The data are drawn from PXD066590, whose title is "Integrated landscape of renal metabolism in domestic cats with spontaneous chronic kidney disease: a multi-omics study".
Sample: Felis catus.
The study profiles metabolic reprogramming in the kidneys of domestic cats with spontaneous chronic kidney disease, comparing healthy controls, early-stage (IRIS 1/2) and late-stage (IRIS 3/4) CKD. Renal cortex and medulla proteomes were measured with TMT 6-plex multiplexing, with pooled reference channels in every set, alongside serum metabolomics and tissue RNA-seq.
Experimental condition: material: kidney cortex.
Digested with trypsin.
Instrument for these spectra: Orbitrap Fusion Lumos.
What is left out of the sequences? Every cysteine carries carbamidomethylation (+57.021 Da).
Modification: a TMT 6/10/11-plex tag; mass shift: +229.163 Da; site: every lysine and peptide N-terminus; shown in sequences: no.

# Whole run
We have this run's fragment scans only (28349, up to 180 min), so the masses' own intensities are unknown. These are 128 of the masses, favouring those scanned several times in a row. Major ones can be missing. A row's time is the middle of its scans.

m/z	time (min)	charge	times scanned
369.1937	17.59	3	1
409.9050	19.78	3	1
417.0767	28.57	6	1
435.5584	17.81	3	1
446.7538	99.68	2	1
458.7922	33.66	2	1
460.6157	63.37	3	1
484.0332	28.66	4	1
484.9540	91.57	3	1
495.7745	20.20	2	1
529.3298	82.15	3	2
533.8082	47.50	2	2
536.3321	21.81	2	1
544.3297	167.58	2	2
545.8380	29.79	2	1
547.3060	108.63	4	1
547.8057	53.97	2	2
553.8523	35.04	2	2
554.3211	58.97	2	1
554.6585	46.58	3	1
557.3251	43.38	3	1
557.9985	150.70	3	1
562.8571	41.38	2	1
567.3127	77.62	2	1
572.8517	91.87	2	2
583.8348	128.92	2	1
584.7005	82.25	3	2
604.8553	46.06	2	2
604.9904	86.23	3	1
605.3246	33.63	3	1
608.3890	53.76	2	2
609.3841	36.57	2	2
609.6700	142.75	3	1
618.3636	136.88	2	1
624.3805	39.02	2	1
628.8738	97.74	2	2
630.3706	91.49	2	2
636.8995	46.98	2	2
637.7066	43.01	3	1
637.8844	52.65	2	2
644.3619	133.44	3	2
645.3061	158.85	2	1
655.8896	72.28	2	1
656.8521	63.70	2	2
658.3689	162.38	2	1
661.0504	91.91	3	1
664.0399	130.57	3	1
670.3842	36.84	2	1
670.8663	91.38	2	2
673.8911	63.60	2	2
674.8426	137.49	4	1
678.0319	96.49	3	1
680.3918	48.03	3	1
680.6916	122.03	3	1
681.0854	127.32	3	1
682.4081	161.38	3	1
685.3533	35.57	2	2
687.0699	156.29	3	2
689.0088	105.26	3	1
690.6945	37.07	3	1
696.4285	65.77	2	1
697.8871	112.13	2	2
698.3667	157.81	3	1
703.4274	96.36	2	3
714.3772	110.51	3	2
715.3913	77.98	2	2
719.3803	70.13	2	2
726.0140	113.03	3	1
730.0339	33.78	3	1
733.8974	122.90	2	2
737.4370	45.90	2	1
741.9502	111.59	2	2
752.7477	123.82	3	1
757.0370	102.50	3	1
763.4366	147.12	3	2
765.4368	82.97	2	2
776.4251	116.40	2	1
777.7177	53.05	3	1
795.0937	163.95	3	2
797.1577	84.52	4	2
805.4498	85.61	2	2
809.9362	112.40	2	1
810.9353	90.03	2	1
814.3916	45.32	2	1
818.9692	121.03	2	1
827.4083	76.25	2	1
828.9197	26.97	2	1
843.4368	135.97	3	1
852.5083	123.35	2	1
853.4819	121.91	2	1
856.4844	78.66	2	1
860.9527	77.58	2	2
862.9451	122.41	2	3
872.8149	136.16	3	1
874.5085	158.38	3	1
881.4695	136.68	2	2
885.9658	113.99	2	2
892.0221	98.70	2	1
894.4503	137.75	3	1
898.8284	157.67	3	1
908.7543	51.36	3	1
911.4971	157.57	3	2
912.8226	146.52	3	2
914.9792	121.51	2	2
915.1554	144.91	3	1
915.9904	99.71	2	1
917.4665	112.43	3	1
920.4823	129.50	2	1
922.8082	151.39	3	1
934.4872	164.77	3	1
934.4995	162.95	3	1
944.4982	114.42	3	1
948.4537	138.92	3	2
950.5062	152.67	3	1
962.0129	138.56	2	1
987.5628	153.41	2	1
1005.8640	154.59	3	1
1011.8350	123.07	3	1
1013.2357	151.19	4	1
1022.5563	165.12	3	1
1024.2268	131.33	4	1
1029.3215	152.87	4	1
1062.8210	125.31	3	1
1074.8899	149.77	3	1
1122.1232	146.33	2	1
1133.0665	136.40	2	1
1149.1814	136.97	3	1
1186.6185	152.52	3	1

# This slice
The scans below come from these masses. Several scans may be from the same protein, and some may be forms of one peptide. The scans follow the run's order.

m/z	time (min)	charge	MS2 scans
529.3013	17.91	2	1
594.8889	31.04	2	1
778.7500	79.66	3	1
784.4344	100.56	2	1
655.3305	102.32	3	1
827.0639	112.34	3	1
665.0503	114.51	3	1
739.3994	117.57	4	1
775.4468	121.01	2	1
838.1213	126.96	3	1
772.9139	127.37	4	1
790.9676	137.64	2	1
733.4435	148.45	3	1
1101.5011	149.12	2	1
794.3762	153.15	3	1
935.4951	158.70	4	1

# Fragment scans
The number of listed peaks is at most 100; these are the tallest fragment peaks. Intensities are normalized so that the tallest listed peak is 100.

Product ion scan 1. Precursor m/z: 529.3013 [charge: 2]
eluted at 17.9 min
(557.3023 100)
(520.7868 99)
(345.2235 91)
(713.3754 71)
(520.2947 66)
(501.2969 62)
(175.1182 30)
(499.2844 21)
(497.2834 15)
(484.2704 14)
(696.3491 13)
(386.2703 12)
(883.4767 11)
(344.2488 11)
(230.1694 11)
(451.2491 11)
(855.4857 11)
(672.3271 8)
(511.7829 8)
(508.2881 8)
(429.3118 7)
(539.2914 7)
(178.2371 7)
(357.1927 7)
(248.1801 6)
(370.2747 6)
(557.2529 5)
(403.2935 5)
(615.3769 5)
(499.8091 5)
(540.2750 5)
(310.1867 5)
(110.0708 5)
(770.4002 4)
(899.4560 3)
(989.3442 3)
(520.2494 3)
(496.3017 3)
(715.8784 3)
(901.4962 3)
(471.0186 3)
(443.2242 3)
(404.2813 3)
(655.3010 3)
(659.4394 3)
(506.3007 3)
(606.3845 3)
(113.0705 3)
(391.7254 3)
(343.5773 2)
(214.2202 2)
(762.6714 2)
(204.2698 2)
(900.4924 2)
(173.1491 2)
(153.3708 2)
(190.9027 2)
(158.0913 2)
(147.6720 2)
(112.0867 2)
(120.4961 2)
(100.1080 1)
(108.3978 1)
Peak labels:
  112.0867 imm. R-NH3
  158.0913 y1-NH3
  175.1182 y1
  230.1694 intact tag
  345.2235 y3
  357.1927 b4++
  386.2703 b1
  443.2242 y4-NH3
  484.2704 b2-NH3
  501.2969 b2
  520.2947 p-H2O++
  520.7868 p-NH3++
  539.2914 y5-H2O
  540.2750 y5-NH3
  557.3023 y5
  655.3010 y6-NH3
  672.3271 y6
  696.3491 b4-NH3
  713.3754 b4
  770.4002 b5
  855.4857 a6
  883.4767 b6
Peptide: RDPDGIR
Match probability: 0.90
From: Kynureninase (KYNU, A0ABI7ZBI4)

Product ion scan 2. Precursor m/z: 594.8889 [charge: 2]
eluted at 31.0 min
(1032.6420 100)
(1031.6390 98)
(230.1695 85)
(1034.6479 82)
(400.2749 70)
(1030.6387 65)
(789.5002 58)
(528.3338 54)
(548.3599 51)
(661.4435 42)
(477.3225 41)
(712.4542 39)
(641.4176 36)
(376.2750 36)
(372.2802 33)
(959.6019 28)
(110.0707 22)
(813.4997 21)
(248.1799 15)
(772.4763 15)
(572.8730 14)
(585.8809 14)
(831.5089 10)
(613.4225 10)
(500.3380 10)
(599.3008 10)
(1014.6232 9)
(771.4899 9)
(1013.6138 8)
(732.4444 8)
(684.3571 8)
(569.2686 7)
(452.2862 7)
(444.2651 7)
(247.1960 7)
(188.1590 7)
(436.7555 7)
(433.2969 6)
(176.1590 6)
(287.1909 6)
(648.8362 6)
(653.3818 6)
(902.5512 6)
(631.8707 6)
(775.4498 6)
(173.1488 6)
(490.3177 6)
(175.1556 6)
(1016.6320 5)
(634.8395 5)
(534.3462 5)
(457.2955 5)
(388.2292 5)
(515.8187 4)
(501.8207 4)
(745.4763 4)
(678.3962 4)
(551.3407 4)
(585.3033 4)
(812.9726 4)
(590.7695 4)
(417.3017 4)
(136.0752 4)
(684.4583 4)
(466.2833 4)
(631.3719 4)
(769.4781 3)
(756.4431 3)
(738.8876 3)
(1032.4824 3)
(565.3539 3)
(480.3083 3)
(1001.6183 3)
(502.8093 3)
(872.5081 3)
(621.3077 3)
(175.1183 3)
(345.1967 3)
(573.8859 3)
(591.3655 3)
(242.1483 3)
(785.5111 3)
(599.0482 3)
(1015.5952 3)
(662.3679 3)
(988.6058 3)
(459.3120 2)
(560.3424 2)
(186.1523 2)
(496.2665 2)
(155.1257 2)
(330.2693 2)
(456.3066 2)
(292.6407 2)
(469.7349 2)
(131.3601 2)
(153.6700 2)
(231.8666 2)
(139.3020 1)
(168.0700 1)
Peak labels:
  230.1695 intact tag
  376.2750 y1
  457.2955 b2
  459.3120 y2-H2O
  477.3225 y2
  500.3380 a3
  528.3338 b3
  548.3599 y3
  585.8809 p-H2O++
  613.4225 a4
  641.4176 b4
  661.4435 y4
  684.4583 a5
  712.4542 b5
  785.5111 a6
  813.4997 b6
Peptide: NLALATK
Match probability: 0.45
From: SH3 domain-containing protein (CASS4, A0ABI7WN42), if the peptide is right

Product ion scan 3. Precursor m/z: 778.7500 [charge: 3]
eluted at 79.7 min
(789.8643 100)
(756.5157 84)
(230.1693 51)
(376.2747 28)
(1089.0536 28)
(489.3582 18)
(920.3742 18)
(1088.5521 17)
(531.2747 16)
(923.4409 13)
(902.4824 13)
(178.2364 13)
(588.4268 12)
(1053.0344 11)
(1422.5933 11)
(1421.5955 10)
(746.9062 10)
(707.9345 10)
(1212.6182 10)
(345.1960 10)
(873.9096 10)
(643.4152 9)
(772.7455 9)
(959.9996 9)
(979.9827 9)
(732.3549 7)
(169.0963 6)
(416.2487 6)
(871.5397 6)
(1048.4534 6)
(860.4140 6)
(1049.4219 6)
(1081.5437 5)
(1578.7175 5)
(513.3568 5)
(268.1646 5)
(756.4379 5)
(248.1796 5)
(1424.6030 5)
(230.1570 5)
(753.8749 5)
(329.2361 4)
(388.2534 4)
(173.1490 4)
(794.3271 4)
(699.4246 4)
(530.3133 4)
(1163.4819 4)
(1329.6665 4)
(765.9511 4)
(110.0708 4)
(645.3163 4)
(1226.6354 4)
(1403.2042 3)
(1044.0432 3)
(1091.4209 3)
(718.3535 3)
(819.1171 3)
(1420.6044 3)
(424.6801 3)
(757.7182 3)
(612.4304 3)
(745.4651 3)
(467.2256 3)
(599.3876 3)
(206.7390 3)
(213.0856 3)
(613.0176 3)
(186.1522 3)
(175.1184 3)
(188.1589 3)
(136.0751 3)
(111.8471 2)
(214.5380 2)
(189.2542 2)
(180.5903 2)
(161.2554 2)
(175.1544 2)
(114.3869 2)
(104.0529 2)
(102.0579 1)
Peak labels:
  169.0963 internal PA
  213.0856 internal DP
  230.1693 intact tag
  268.1646 internal PAV
  376.2747 y1
  388.2534 a1
  416.2487 b1
  489.3582 y2
  530.3133 internal GKD
  531.2747 b2
  588.4268 y3
  643.4152 y8++
  645.3163 b3
  699.4246 y9-NH3++
  707.9345 y9++
  732.3549 b8++
  756.4379 y10-H2O++
  756.5157 y5
  772.7455 p-H2O+++
  789.8643 b9++
  871.5397 y6
  873.9096 b11++
  902.4824 y12++
  920.3742 b5
  923.4409 b12++
  959.9996 y13++
  979.9827 b13++
  1049.4219 b6
  1578.7175 b9
Peptide: WDNCDEGKDPAVIK
Match probability: 0.99
From: MD-2-related lipid-recognition domain-containing protein (GM2A, A0ABI7ZVF6)

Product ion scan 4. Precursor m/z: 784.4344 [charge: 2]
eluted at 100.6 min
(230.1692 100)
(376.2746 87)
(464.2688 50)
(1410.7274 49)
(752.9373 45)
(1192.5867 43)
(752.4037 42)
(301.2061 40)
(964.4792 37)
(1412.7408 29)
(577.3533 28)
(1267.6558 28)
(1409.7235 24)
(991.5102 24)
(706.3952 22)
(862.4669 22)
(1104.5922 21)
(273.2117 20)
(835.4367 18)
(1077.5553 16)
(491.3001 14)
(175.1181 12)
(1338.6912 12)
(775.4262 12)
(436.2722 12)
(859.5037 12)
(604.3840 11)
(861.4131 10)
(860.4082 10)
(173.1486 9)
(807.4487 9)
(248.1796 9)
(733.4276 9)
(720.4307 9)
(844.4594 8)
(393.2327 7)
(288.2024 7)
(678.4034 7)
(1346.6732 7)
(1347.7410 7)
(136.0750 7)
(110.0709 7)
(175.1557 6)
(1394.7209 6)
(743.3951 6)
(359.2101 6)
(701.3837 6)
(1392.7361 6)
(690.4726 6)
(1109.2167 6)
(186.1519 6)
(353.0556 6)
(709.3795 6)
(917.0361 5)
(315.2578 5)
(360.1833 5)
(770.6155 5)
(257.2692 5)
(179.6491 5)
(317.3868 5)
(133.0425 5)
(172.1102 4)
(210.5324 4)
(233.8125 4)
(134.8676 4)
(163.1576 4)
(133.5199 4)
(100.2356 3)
Peak labels:
  136.0750 imm. Y
  230.1692 intact tag
  273.2117 a1
  301.2061 b1
  376.2746 y1
  436.2722 a2
  464.2688 b2
  491.3001 y2
  577.3533 b3
  604.3840 y3
  678.4034 a4
  706.3952 b4
  733.4276 y4
  775.4262 p-H2O++
  835.4367 b5
  844.4594 y5-H2O
  862.4669 y5
  964.4792 b6
  991.5102 y6
  1077.5553 b7
  1104.5922 y7
  1192.5867 b8
  1267.6558 y8
Peptide: AYLEEELDK
Match probability: 0.99
From: Kynureninase (KYNU, A0ABI7ZBI4)

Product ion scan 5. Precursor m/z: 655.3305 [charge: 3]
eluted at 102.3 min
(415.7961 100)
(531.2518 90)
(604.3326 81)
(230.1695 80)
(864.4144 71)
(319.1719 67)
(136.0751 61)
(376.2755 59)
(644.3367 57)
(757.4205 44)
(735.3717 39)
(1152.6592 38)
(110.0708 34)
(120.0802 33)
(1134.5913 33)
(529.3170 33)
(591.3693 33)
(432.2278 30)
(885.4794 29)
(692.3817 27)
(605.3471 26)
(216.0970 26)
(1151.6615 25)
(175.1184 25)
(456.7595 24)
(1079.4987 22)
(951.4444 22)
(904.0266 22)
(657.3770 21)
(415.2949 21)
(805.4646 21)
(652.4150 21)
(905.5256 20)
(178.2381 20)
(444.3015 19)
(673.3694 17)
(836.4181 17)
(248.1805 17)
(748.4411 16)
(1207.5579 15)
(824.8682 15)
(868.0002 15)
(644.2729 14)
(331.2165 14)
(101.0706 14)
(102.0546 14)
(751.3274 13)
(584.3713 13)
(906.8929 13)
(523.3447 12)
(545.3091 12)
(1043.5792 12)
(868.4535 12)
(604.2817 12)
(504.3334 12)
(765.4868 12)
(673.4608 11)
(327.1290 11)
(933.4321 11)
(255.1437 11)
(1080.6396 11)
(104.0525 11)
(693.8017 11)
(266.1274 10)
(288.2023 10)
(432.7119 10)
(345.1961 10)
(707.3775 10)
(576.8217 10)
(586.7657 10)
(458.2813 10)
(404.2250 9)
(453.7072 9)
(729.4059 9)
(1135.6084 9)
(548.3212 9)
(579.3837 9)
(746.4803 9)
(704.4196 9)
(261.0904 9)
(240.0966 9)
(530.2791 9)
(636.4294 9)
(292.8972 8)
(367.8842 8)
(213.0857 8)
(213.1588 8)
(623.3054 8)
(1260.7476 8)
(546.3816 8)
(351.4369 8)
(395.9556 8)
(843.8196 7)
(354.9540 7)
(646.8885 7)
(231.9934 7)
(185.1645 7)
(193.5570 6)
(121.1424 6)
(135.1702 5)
Peak labels:
  101.0706 imm. Q
  102.0546 imm. E
  104.0525 imm. M
  175.1184 y1
  230.1695 intact tag
  266.1274 y5++
  319.1719 y3
  331.2165 b1
  444.3015 b2
  531.2518 y5
  604.3326 b3
  644.3367 y6
  707.3775 a4
  735.3717 b4
  757.4205 y7
  836.4181 a5
  864.4144 b5
  868.4535 y8-NH3
  885.4794 y8
  933.4321 b6-H2O
  951.4444 b6
  1079.4987 b7
  1207.5579 b8
Peptide: TLCMESQQILPDGSR
Match probability: 0.99
From: P-type domain-containing protein (MGAM, A0ABI7Z024)

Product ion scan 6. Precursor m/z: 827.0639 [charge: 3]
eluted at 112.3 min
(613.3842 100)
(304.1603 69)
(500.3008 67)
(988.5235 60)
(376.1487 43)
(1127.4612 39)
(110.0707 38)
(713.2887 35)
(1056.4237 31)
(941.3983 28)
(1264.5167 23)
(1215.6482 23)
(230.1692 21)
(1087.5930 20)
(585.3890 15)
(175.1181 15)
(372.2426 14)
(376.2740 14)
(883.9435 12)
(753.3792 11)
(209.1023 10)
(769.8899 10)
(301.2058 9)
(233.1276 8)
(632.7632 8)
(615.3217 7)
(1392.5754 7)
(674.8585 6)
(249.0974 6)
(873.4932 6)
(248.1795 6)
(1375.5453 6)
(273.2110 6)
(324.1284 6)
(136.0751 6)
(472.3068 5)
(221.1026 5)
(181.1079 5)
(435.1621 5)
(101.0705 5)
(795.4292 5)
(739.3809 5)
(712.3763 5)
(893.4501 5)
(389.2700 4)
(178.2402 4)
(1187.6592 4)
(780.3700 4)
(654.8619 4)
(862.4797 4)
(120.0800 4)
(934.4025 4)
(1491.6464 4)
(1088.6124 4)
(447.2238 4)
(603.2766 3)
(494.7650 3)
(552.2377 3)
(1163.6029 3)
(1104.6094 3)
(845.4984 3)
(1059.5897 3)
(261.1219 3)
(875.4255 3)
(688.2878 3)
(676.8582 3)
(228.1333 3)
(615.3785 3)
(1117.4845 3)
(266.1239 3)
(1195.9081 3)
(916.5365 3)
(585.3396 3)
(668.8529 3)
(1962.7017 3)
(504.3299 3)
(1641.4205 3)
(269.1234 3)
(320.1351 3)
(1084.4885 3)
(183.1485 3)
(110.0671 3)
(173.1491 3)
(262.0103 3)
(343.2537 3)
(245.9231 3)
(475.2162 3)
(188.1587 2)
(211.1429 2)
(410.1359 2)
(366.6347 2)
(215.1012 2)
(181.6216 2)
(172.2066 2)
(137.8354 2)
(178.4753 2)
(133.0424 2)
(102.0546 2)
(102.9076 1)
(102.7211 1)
Peak labels:
  101.0705 imm. Q
  102.0546 imm. E
  110.0707 imm. H
  136.0751 imm. Y
  175.1181 y1
  181.1079 internal HA-CO
  183.1485 internal LP-CO
  209.1023 internal HA
  211.1429 internal LP
  215.1012 internal DV
  228.1333 internal VQ
  230.1692 intact tag
  233.1276 internal PY-CO
  261.1219 internal PY
  266.1239 internal QH
  273.2110 a1
  301.2058 b1
  304.1603 y2
  324.1284 internal HAD
  372.2426 b2
  376.1487 internal PYD
  410.1359 internal DYM
  472.3068 a3
  475.2162 internal PYDV
  500.3008 b3
  585.3890 a4
  603.2766 internal PYDVQ
  613.3842 b4
  632.7632 y10++
  676.8582 b10++
  712.3763 b11++
  713.2887 y5
  769.8899 b12++
  845.4984 a6
  873.4932 b6
  875.4255 b14-NH3++
  883.9435 b14++
  941.3983 y7
  988.5235 b7
  1056.4237 y8
  1087.5930 b8
  1127.4612 y9
  1187.6592 a9
  1215.6482 b9
  1264.5167 y10
  1375.5453 y11-NH3
  1392.5754 y11
  1491.6464 y12
Peptide: AAQLPYDVQHADIDYMDER
Match probability: 0.99
From: P-type domain-containing protein (MGAM, A0ABI7Z024)

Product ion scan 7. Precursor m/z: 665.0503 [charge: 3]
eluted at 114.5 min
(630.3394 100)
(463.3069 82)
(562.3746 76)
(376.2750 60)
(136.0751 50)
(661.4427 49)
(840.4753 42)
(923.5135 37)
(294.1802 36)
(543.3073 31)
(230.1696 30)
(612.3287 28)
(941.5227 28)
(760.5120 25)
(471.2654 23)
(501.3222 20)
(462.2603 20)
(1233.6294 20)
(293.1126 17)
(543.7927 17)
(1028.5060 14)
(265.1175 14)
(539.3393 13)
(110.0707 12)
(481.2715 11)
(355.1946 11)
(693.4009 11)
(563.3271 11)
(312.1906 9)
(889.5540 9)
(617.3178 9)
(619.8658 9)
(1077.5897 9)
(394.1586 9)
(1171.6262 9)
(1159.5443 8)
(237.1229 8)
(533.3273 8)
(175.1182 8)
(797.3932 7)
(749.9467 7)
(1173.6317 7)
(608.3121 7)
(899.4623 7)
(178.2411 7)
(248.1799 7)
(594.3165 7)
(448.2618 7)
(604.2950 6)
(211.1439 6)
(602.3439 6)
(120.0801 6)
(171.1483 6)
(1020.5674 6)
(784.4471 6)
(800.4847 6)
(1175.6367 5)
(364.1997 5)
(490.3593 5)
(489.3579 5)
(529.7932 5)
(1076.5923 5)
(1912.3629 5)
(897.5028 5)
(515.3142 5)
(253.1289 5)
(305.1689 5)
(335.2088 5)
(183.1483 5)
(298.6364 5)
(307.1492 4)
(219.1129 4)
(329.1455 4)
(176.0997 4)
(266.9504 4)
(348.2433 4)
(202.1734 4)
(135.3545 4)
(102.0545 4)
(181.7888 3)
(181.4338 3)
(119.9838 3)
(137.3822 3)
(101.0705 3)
Peak labels:
  102.0545 imm. E
  136.0751 imm. Y
  183.1483 internal PL-CO
  211.1439 internal PL
  230.1696 intact tag
  237.1229 internal TY-CO
  265.1175 internal TY
  293.1126 internal YE
  294.1802 internal PLT-H2O
  312.1906 internal PLT
  376.2750 y1
  394.1586 internal TYE
  463.3069 y2
  515.3142 a4
  543.3073 b4
  562.3746 y3
  602.3439 a5
  604.2950 internal PLTYE
  612.3287 b5-H2O
  630.3394 b5
  661.4427 y4
  760.5120 y5
  840.4753 b7
  889.5540 y6
  923.5135 b8-H2O
  941.5227 b8
  1233.6294 b10
Peptide: GNAASPLTYEVVVSK
Match probability: 0.99
From: P-type domain-containing protein (MGAM, A0ABI7Z024)

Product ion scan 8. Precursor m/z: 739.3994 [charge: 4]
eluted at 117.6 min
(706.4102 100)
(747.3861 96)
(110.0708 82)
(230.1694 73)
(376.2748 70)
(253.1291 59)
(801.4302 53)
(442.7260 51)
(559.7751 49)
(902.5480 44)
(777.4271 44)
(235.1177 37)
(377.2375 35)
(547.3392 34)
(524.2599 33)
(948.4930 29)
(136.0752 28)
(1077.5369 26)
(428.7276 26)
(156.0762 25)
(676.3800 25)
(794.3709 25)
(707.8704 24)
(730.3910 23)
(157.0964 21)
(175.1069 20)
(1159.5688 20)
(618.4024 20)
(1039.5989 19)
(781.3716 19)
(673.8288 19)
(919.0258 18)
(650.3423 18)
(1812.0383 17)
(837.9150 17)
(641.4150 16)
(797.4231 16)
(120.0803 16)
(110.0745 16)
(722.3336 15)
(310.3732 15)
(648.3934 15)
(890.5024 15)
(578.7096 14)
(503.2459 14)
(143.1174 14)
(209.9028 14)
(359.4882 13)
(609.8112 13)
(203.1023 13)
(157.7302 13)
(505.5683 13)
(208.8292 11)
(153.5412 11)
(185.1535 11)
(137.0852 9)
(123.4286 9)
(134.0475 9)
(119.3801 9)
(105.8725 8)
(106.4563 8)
Peak labels:
  110.0708 imm. H
  120.0803 imm. F
  136.0752 imm. Y
  230.1694 intact tag
  376.2748 y1
  442.7260 b6++
  524.2599 b7++
  559.7751 b8++
  618.4024 y3
  673.8288 b10++
  747.3861 b5
  781.3716 b12++
  837.9150 b13++
  902.5480 y6
  919.0258 y14++
  1039.5989 y7
Peptide: AFPSDHYAVESQLQLHGLNIEK
Match probability: 0.98
From: Kynureninase (KYNU, A0ABI7ZBI4)

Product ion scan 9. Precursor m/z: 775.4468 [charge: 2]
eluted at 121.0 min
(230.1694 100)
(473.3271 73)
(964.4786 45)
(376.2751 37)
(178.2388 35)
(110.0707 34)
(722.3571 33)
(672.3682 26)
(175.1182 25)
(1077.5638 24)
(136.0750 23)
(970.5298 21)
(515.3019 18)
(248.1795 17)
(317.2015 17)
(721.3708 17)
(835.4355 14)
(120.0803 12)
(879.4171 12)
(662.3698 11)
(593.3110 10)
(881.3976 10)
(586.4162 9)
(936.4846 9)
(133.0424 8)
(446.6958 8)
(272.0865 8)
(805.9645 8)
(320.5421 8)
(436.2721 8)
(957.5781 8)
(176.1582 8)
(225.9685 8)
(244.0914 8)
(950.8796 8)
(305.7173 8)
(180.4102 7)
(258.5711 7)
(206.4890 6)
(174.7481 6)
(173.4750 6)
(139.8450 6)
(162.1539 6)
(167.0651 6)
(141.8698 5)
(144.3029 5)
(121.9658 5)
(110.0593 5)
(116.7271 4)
Peak labels:
  120.0803 imm. F
  230.1694 intact tag
  317.2015 b1
  376.2751 y1
  436.2721 a2
  473.3271 y2
  586.4162 y3
  593.3110 b3
  722.3571 b4
  835.4355 b5
  936.4846 a6
  957.5781 y6
  964.4786 b6
  1077.5638 b7
Peptide: SFEELELPK
Match probability: 0.99
From: Phosphorylase b kinase regulatory subunit (PHKB, A0ABI7W7S7)

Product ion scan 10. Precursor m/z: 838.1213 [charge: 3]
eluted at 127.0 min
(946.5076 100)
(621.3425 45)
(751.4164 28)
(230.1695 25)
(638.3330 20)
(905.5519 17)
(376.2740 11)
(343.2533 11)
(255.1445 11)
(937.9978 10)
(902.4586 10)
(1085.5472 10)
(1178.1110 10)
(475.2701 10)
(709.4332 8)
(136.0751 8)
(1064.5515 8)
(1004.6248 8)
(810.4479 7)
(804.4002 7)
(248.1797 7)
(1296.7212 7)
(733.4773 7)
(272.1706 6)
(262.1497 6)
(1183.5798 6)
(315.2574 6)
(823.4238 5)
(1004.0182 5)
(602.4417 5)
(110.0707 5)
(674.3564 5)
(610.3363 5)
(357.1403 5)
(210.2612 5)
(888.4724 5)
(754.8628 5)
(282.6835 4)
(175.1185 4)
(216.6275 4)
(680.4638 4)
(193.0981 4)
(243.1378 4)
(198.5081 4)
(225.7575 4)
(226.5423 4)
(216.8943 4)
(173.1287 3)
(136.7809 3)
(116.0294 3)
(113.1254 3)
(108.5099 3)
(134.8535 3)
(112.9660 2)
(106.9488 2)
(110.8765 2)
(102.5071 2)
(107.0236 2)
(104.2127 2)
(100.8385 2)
Peak labels:
  136.0751 imm. Y
  175.1185 y1
  230.1695 intact tag
  255.1445 y2-NH3
  272.1706 y2
  315.2574 a1
  343.2533 b1
  621.3425 b3
  709.4332 y6
  754.8628 b10++
  804.4002 b11++
  902.4586 b13++
  905.5519 y8
  937.9978 y16-NH3++
  946.5076 y16++
  1004.0182 y17++
  1004.6248 y9
  1064.5515 b16++
  1085.5472 y18++
  1296.7212 y11
Peptide: IYDPNNNRYEVPVPLNIPR
Match probability: 0.99
From: P-type domain-containing protein (MGAM, A0ABI7Z024)

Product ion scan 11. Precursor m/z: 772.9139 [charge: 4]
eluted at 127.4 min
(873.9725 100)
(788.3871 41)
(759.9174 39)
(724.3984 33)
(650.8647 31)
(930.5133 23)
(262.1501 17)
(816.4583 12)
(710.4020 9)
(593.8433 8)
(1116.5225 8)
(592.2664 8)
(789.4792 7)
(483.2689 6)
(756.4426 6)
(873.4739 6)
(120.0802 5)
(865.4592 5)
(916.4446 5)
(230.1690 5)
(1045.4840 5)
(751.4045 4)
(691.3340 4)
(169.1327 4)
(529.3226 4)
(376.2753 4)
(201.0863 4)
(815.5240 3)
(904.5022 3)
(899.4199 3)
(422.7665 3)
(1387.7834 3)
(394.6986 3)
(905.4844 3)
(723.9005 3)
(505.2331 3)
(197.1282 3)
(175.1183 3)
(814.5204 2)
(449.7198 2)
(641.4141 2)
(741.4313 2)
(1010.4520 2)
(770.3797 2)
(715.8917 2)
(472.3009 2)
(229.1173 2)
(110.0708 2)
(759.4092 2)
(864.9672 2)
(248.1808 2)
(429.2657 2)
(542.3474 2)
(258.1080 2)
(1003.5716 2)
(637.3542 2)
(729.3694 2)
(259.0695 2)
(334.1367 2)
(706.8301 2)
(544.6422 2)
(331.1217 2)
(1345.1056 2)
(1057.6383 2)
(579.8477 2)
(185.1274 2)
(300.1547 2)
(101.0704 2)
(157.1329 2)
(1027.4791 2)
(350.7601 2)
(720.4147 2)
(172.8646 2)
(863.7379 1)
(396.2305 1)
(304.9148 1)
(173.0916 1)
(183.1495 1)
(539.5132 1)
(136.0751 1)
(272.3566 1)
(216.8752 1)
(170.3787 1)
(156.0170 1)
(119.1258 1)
Peak labels:
  101.0704 imm. Q
  120.0802 imm. F
  157.1329 internal AI-CO
  169.1327 internal PV-CO
  173.0916 internal AE-CO
  175.1183 y1
  185.1274 internal AI
  197.1282 internal PV
  201.0863 internal AE
  229.1173 internal EV
  230.1690 intact tag
  258.1080 internal EQ
  262.1501 y2
  300.1547 internal AID
  331.1217 internal SGAD
  394.6986 y8++
  422.7665 b3++
  449.7198 y9-H2O++
  472.3009 b4++
  505.2331 y5
  529.3226 b5++
  592.2664 y6
  593.8433 b6++
  650.8647 b7++
  691.3340 y7
  715.8917 b8-NH3++
  724.3984 b8++
  729.3694 y14++
  751.4045 b9-NH3++
  759.9174 b9++
  770.3797 y8-H2O
  788.3871 y8
  816.4583 b10++
  864.9672 b11-H2O++
  865.4592 b11-NH3++
  873.9725 b11++
  899.4199 y9-NH3
  916.4446 y9
  930.5133 b12++
  1027.4791 y10-H2O
  1045.4840 y10
  1057.6383 b5
  1116.5225 y11
Peptide: QKEVNENFAIDLIAEQPVSGADSR
Match probability: 0.99
From: NADH dehydrogenase [ubiquinone] iron-sulfur protein 6, mitochondrial (NDUFS6, A0ABI7VNU6)

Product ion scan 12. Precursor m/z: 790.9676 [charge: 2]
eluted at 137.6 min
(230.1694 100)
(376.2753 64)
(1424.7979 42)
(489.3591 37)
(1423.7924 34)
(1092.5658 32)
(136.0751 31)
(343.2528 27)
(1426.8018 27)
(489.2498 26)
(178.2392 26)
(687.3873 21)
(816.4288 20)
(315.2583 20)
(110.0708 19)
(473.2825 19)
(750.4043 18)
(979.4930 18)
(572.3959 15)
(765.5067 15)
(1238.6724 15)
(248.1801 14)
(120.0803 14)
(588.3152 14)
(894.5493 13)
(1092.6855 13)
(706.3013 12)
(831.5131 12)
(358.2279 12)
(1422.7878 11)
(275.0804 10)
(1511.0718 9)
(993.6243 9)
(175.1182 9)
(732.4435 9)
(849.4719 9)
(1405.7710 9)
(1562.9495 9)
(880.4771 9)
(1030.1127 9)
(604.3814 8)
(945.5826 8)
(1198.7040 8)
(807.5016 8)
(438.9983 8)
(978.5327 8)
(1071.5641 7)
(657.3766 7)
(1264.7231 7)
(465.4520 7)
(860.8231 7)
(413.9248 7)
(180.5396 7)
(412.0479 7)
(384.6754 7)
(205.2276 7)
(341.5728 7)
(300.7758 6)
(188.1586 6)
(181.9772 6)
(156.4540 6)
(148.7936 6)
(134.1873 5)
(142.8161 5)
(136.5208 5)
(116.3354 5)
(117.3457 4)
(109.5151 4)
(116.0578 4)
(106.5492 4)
Peak labels:
  136.0751 imm. Y
  230.1694 intact tag
  376.2753 y1
  489.2498 b3
  489.3591 y2
  588.3152 b4
  687.3873 b5
  765.5067 y4
  816.4288 b6
  894.5493 y5
  979.4930 b7
  993.6243 y6
  1092.6855 y7
  1264.7231 y9
Peptide: SGDVVEYLLK
Match probability: 0.99
From: Valine--tRNA ligase, mitochondrial (VARS2, A0ABI7YC56)

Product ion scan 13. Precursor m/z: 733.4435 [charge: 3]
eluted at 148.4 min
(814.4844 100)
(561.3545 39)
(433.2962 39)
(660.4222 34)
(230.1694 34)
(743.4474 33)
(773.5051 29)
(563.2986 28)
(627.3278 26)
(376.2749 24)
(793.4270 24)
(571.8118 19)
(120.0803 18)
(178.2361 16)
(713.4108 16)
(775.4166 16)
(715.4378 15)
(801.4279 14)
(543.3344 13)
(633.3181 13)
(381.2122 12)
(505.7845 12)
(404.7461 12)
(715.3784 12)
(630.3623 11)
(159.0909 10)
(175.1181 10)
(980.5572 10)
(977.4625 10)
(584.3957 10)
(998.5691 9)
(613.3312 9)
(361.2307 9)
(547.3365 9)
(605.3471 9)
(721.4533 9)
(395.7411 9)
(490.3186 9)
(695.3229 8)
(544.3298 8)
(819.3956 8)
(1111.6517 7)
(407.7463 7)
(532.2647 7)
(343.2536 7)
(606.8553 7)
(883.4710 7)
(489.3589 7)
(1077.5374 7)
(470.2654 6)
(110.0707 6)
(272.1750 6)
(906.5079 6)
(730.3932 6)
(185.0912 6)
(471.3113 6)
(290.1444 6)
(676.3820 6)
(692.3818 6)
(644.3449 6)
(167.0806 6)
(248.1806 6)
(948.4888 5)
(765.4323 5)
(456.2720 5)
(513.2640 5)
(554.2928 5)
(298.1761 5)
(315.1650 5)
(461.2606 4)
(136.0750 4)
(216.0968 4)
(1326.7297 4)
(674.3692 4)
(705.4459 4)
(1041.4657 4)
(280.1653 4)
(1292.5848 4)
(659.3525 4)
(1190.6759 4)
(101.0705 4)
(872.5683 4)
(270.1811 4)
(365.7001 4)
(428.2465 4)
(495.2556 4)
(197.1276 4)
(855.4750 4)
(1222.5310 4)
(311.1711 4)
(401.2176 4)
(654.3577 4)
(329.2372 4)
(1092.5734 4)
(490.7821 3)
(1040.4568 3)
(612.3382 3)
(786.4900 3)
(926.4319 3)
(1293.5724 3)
Peak labels:
  101.0705 imm. Q
  230.1694 intact tag
  280.1653 internal PSI-H2O
  298.1761 internal PSI
  315.1650 internal TNV
  329.2372 b1
  376.2749 y1
  428.2465 internal ITNV
  433.2962 y2
  513.2640 internal PSITN
  543.3344 b3
  544.3298 y8++
  561.3545 y3
  630.3623 b4
  660.4222 y4
  743.4474 b5
  773.5051 y5
  786.4900 a6
  814.4844 b6
  872.5683 y6
  980.5572 b8-H2O
  998.5691 b8
  1111.6517 b9
Peptide: VVDSLAPSITNVLVQGK
Match probability: 0.99
From: Phosphorylase b kinase regulatory subunit (PHKB, A0ABI7W7S7)

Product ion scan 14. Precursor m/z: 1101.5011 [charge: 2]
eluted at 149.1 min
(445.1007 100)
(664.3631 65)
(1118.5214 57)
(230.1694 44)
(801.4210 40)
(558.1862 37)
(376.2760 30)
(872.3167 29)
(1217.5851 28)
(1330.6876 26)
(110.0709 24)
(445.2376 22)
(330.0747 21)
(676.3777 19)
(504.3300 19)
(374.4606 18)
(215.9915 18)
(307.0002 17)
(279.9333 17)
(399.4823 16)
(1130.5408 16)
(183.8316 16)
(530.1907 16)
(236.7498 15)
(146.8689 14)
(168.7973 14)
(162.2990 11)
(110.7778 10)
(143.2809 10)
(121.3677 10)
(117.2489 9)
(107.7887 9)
Peak labels: no ion series assigned
Peptide: none found

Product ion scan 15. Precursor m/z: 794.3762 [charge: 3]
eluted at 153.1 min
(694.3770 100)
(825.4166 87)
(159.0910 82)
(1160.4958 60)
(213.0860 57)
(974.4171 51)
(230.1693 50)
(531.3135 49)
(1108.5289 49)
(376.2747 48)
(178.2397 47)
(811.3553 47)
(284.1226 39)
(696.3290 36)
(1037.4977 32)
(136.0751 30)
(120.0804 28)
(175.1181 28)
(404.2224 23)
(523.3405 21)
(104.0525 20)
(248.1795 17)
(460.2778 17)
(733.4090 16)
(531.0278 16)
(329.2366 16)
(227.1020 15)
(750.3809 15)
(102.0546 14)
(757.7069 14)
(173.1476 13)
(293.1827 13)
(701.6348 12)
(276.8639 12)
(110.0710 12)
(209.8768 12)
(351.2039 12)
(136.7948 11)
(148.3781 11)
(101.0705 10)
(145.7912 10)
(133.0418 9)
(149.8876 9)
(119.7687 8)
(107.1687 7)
Peak labels:
  102.0546 imm. E
  104.0525 imm. M
  136.0751 imm. Y
  159.0910 imm. W
  175.1181 y1
  213.0860 internal PD
  230.1693 intact tag
  284.1226 internal PDA
  329.2366 b1
  404.2224 y4
  460.2778 b2
  531.3135 b3
  694.3770 b4
  696.3290 y6
  811.3553 y7
  825.4166 b5
  974.4171 y8
  1037.4977 b7
  1108.5289 b8
  1160.4958 y9
Peptide: VMAYMPDAIWYDYETGAR
Match probability: 0.99
From: P-type domain-containing protein (MGAM, A0ABI7Z024)

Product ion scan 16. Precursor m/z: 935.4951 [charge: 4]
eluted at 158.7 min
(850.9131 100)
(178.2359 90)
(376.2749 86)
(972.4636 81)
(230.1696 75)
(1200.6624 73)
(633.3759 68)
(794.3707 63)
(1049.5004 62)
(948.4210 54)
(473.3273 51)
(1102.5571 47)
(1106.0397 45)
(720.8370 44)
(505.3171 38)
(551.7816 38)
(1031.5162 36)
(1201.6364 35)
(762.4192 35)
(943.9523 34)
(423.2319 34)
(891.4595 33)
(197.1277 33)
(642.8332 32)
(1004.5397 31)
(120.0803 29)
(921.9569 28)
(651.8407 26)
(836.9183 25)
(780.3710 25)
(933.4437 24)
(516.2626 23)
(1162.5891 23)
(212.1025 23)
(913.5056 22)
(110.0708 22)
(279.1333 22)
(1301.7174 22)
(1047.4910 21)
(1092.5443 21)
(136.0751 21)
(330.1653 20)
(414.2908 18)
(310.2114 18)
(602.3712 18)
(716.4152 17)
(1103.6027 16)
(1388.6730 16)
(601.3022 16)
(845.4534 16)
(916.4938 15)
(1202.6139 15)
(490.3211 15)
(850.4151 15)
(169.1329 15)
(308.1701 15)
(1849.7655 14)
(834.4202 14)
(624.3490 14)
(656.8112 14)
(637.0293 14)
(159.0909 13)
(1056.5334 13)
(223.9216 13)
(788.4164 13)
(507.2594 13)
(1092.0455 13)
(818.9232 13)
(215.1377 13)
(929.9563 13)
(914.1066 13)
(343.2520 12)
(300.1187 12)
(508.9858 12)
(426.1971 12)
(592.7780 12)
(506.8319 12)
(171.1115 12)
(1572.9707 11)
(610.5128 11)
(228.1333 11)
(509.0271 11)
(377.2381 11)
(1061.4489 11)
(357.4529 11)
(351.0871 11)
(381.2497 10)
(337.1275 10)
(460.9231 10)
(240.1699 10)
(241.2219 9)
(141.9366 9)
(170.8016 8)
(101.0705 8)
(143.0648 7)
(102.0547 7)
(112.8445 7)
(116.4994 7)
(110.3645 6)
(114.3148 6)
Peak labels:
  101.0705 imm. Q
  102.0547 imm. E
  110.0708 imm. H
  120.0803 imm. F
  159.0909 imm. W
  169.1329 internal PV-CO
  171.1115 internal GL
  197.1277 internal PV
  212.1025 internal GPG
  215.1377 internal IT
  230.1696 intact tag
  310.2114 internal PVL
  376.2749 y1
  381.2497 internal PGLL
  505.3171 y2
  592.7780 b8++
  633.3759 y4
  656.8112 b9++
  720.8370 b10++
  762.4192 y5
  794.3707 b11++
  850.9131 b12++
  891.4595 y6
  943.9523 b13++
  948.4210 b6
  972.4636 b14++
  1004.5397 y7
  1047.4910 b7
  1049.5004 b16++
  1103.6027 y8
  1106.0397 b17++
  1162.5891 b18++
  1200.6624 y9
  1301.7174 y10
Peptide: DSNTWDVHQQFLWGPGLLITPVLEEGAEK selected as M+1
Match probability: 0.99
From: P-type domain-containing protein (MGAM, A0ABI7Z024)

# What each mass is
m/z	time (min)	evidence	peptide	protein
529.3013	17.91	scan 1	RDPDGIR	KYNU
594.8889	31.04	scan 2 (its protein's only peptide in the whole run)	NLALATK (only a guess)	CASS4, if the peptide is right (rests on one peptide)
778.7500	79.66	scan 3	WDNCDEGKDPAVIK	GM2A
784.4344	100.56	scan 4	AYLEEELDK	KYNU
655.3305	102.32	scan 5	TLCMESQQILPDGSR	MGAM
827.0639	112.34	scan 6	AAQLPYDVQHADIDYMDER	MGAM
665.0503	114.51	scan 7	GNAASPLTYEVVVSK	MGAM
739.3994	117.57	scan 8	AFPSDHYAVESQLQLHGLNIEK	KYNU
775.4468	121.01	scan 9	SFEELELPK	PHKB
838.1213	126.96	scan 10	IYDPNNNRYEVPVPLNIPR	MGAM
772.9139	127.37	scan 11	QKEVNENFAIDLIAEQPVSGADSR	NDUFS6
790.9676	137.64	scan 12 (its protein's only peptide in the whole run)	SGDVVEYLLK	VARS2 (rests on one peptide)
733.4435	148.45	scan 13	VVDSLAPSITNVLVQGK	PHKB
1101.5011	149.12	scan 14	unassigned	-
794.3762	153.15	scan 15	VMAYMPDAIWYDYETGAR	MGAM
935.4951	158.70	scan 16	DSNTWDVHQQFLWGPGLLITPVLEEGAEK selected as M+1	MGAM

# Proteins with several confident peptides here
- Scans 1, 4 and 8: 3 peptides of Kynureninase (KYNU, A0ABI7ZBI4). These scans cover residues 85-93, 164-185 and 428-434 of its 469 residues.
- Scans 5, 6, 7, 10, 15 and 16: 6 peptides of P-type domain-containing protein (MGAM, A0ABI7Z024). These scans cover residues 172-186, 367-385, 713-759, 1019-1037 and 1426-1440 of its 1824 residues.
- Scans 9 and 13: 2 peptides of Phosphorylase b kinase regulatory subunit (PHKB, A0ABI7W7S7). These scans cover residues 703-711 and 811-827 of its 1112 residues.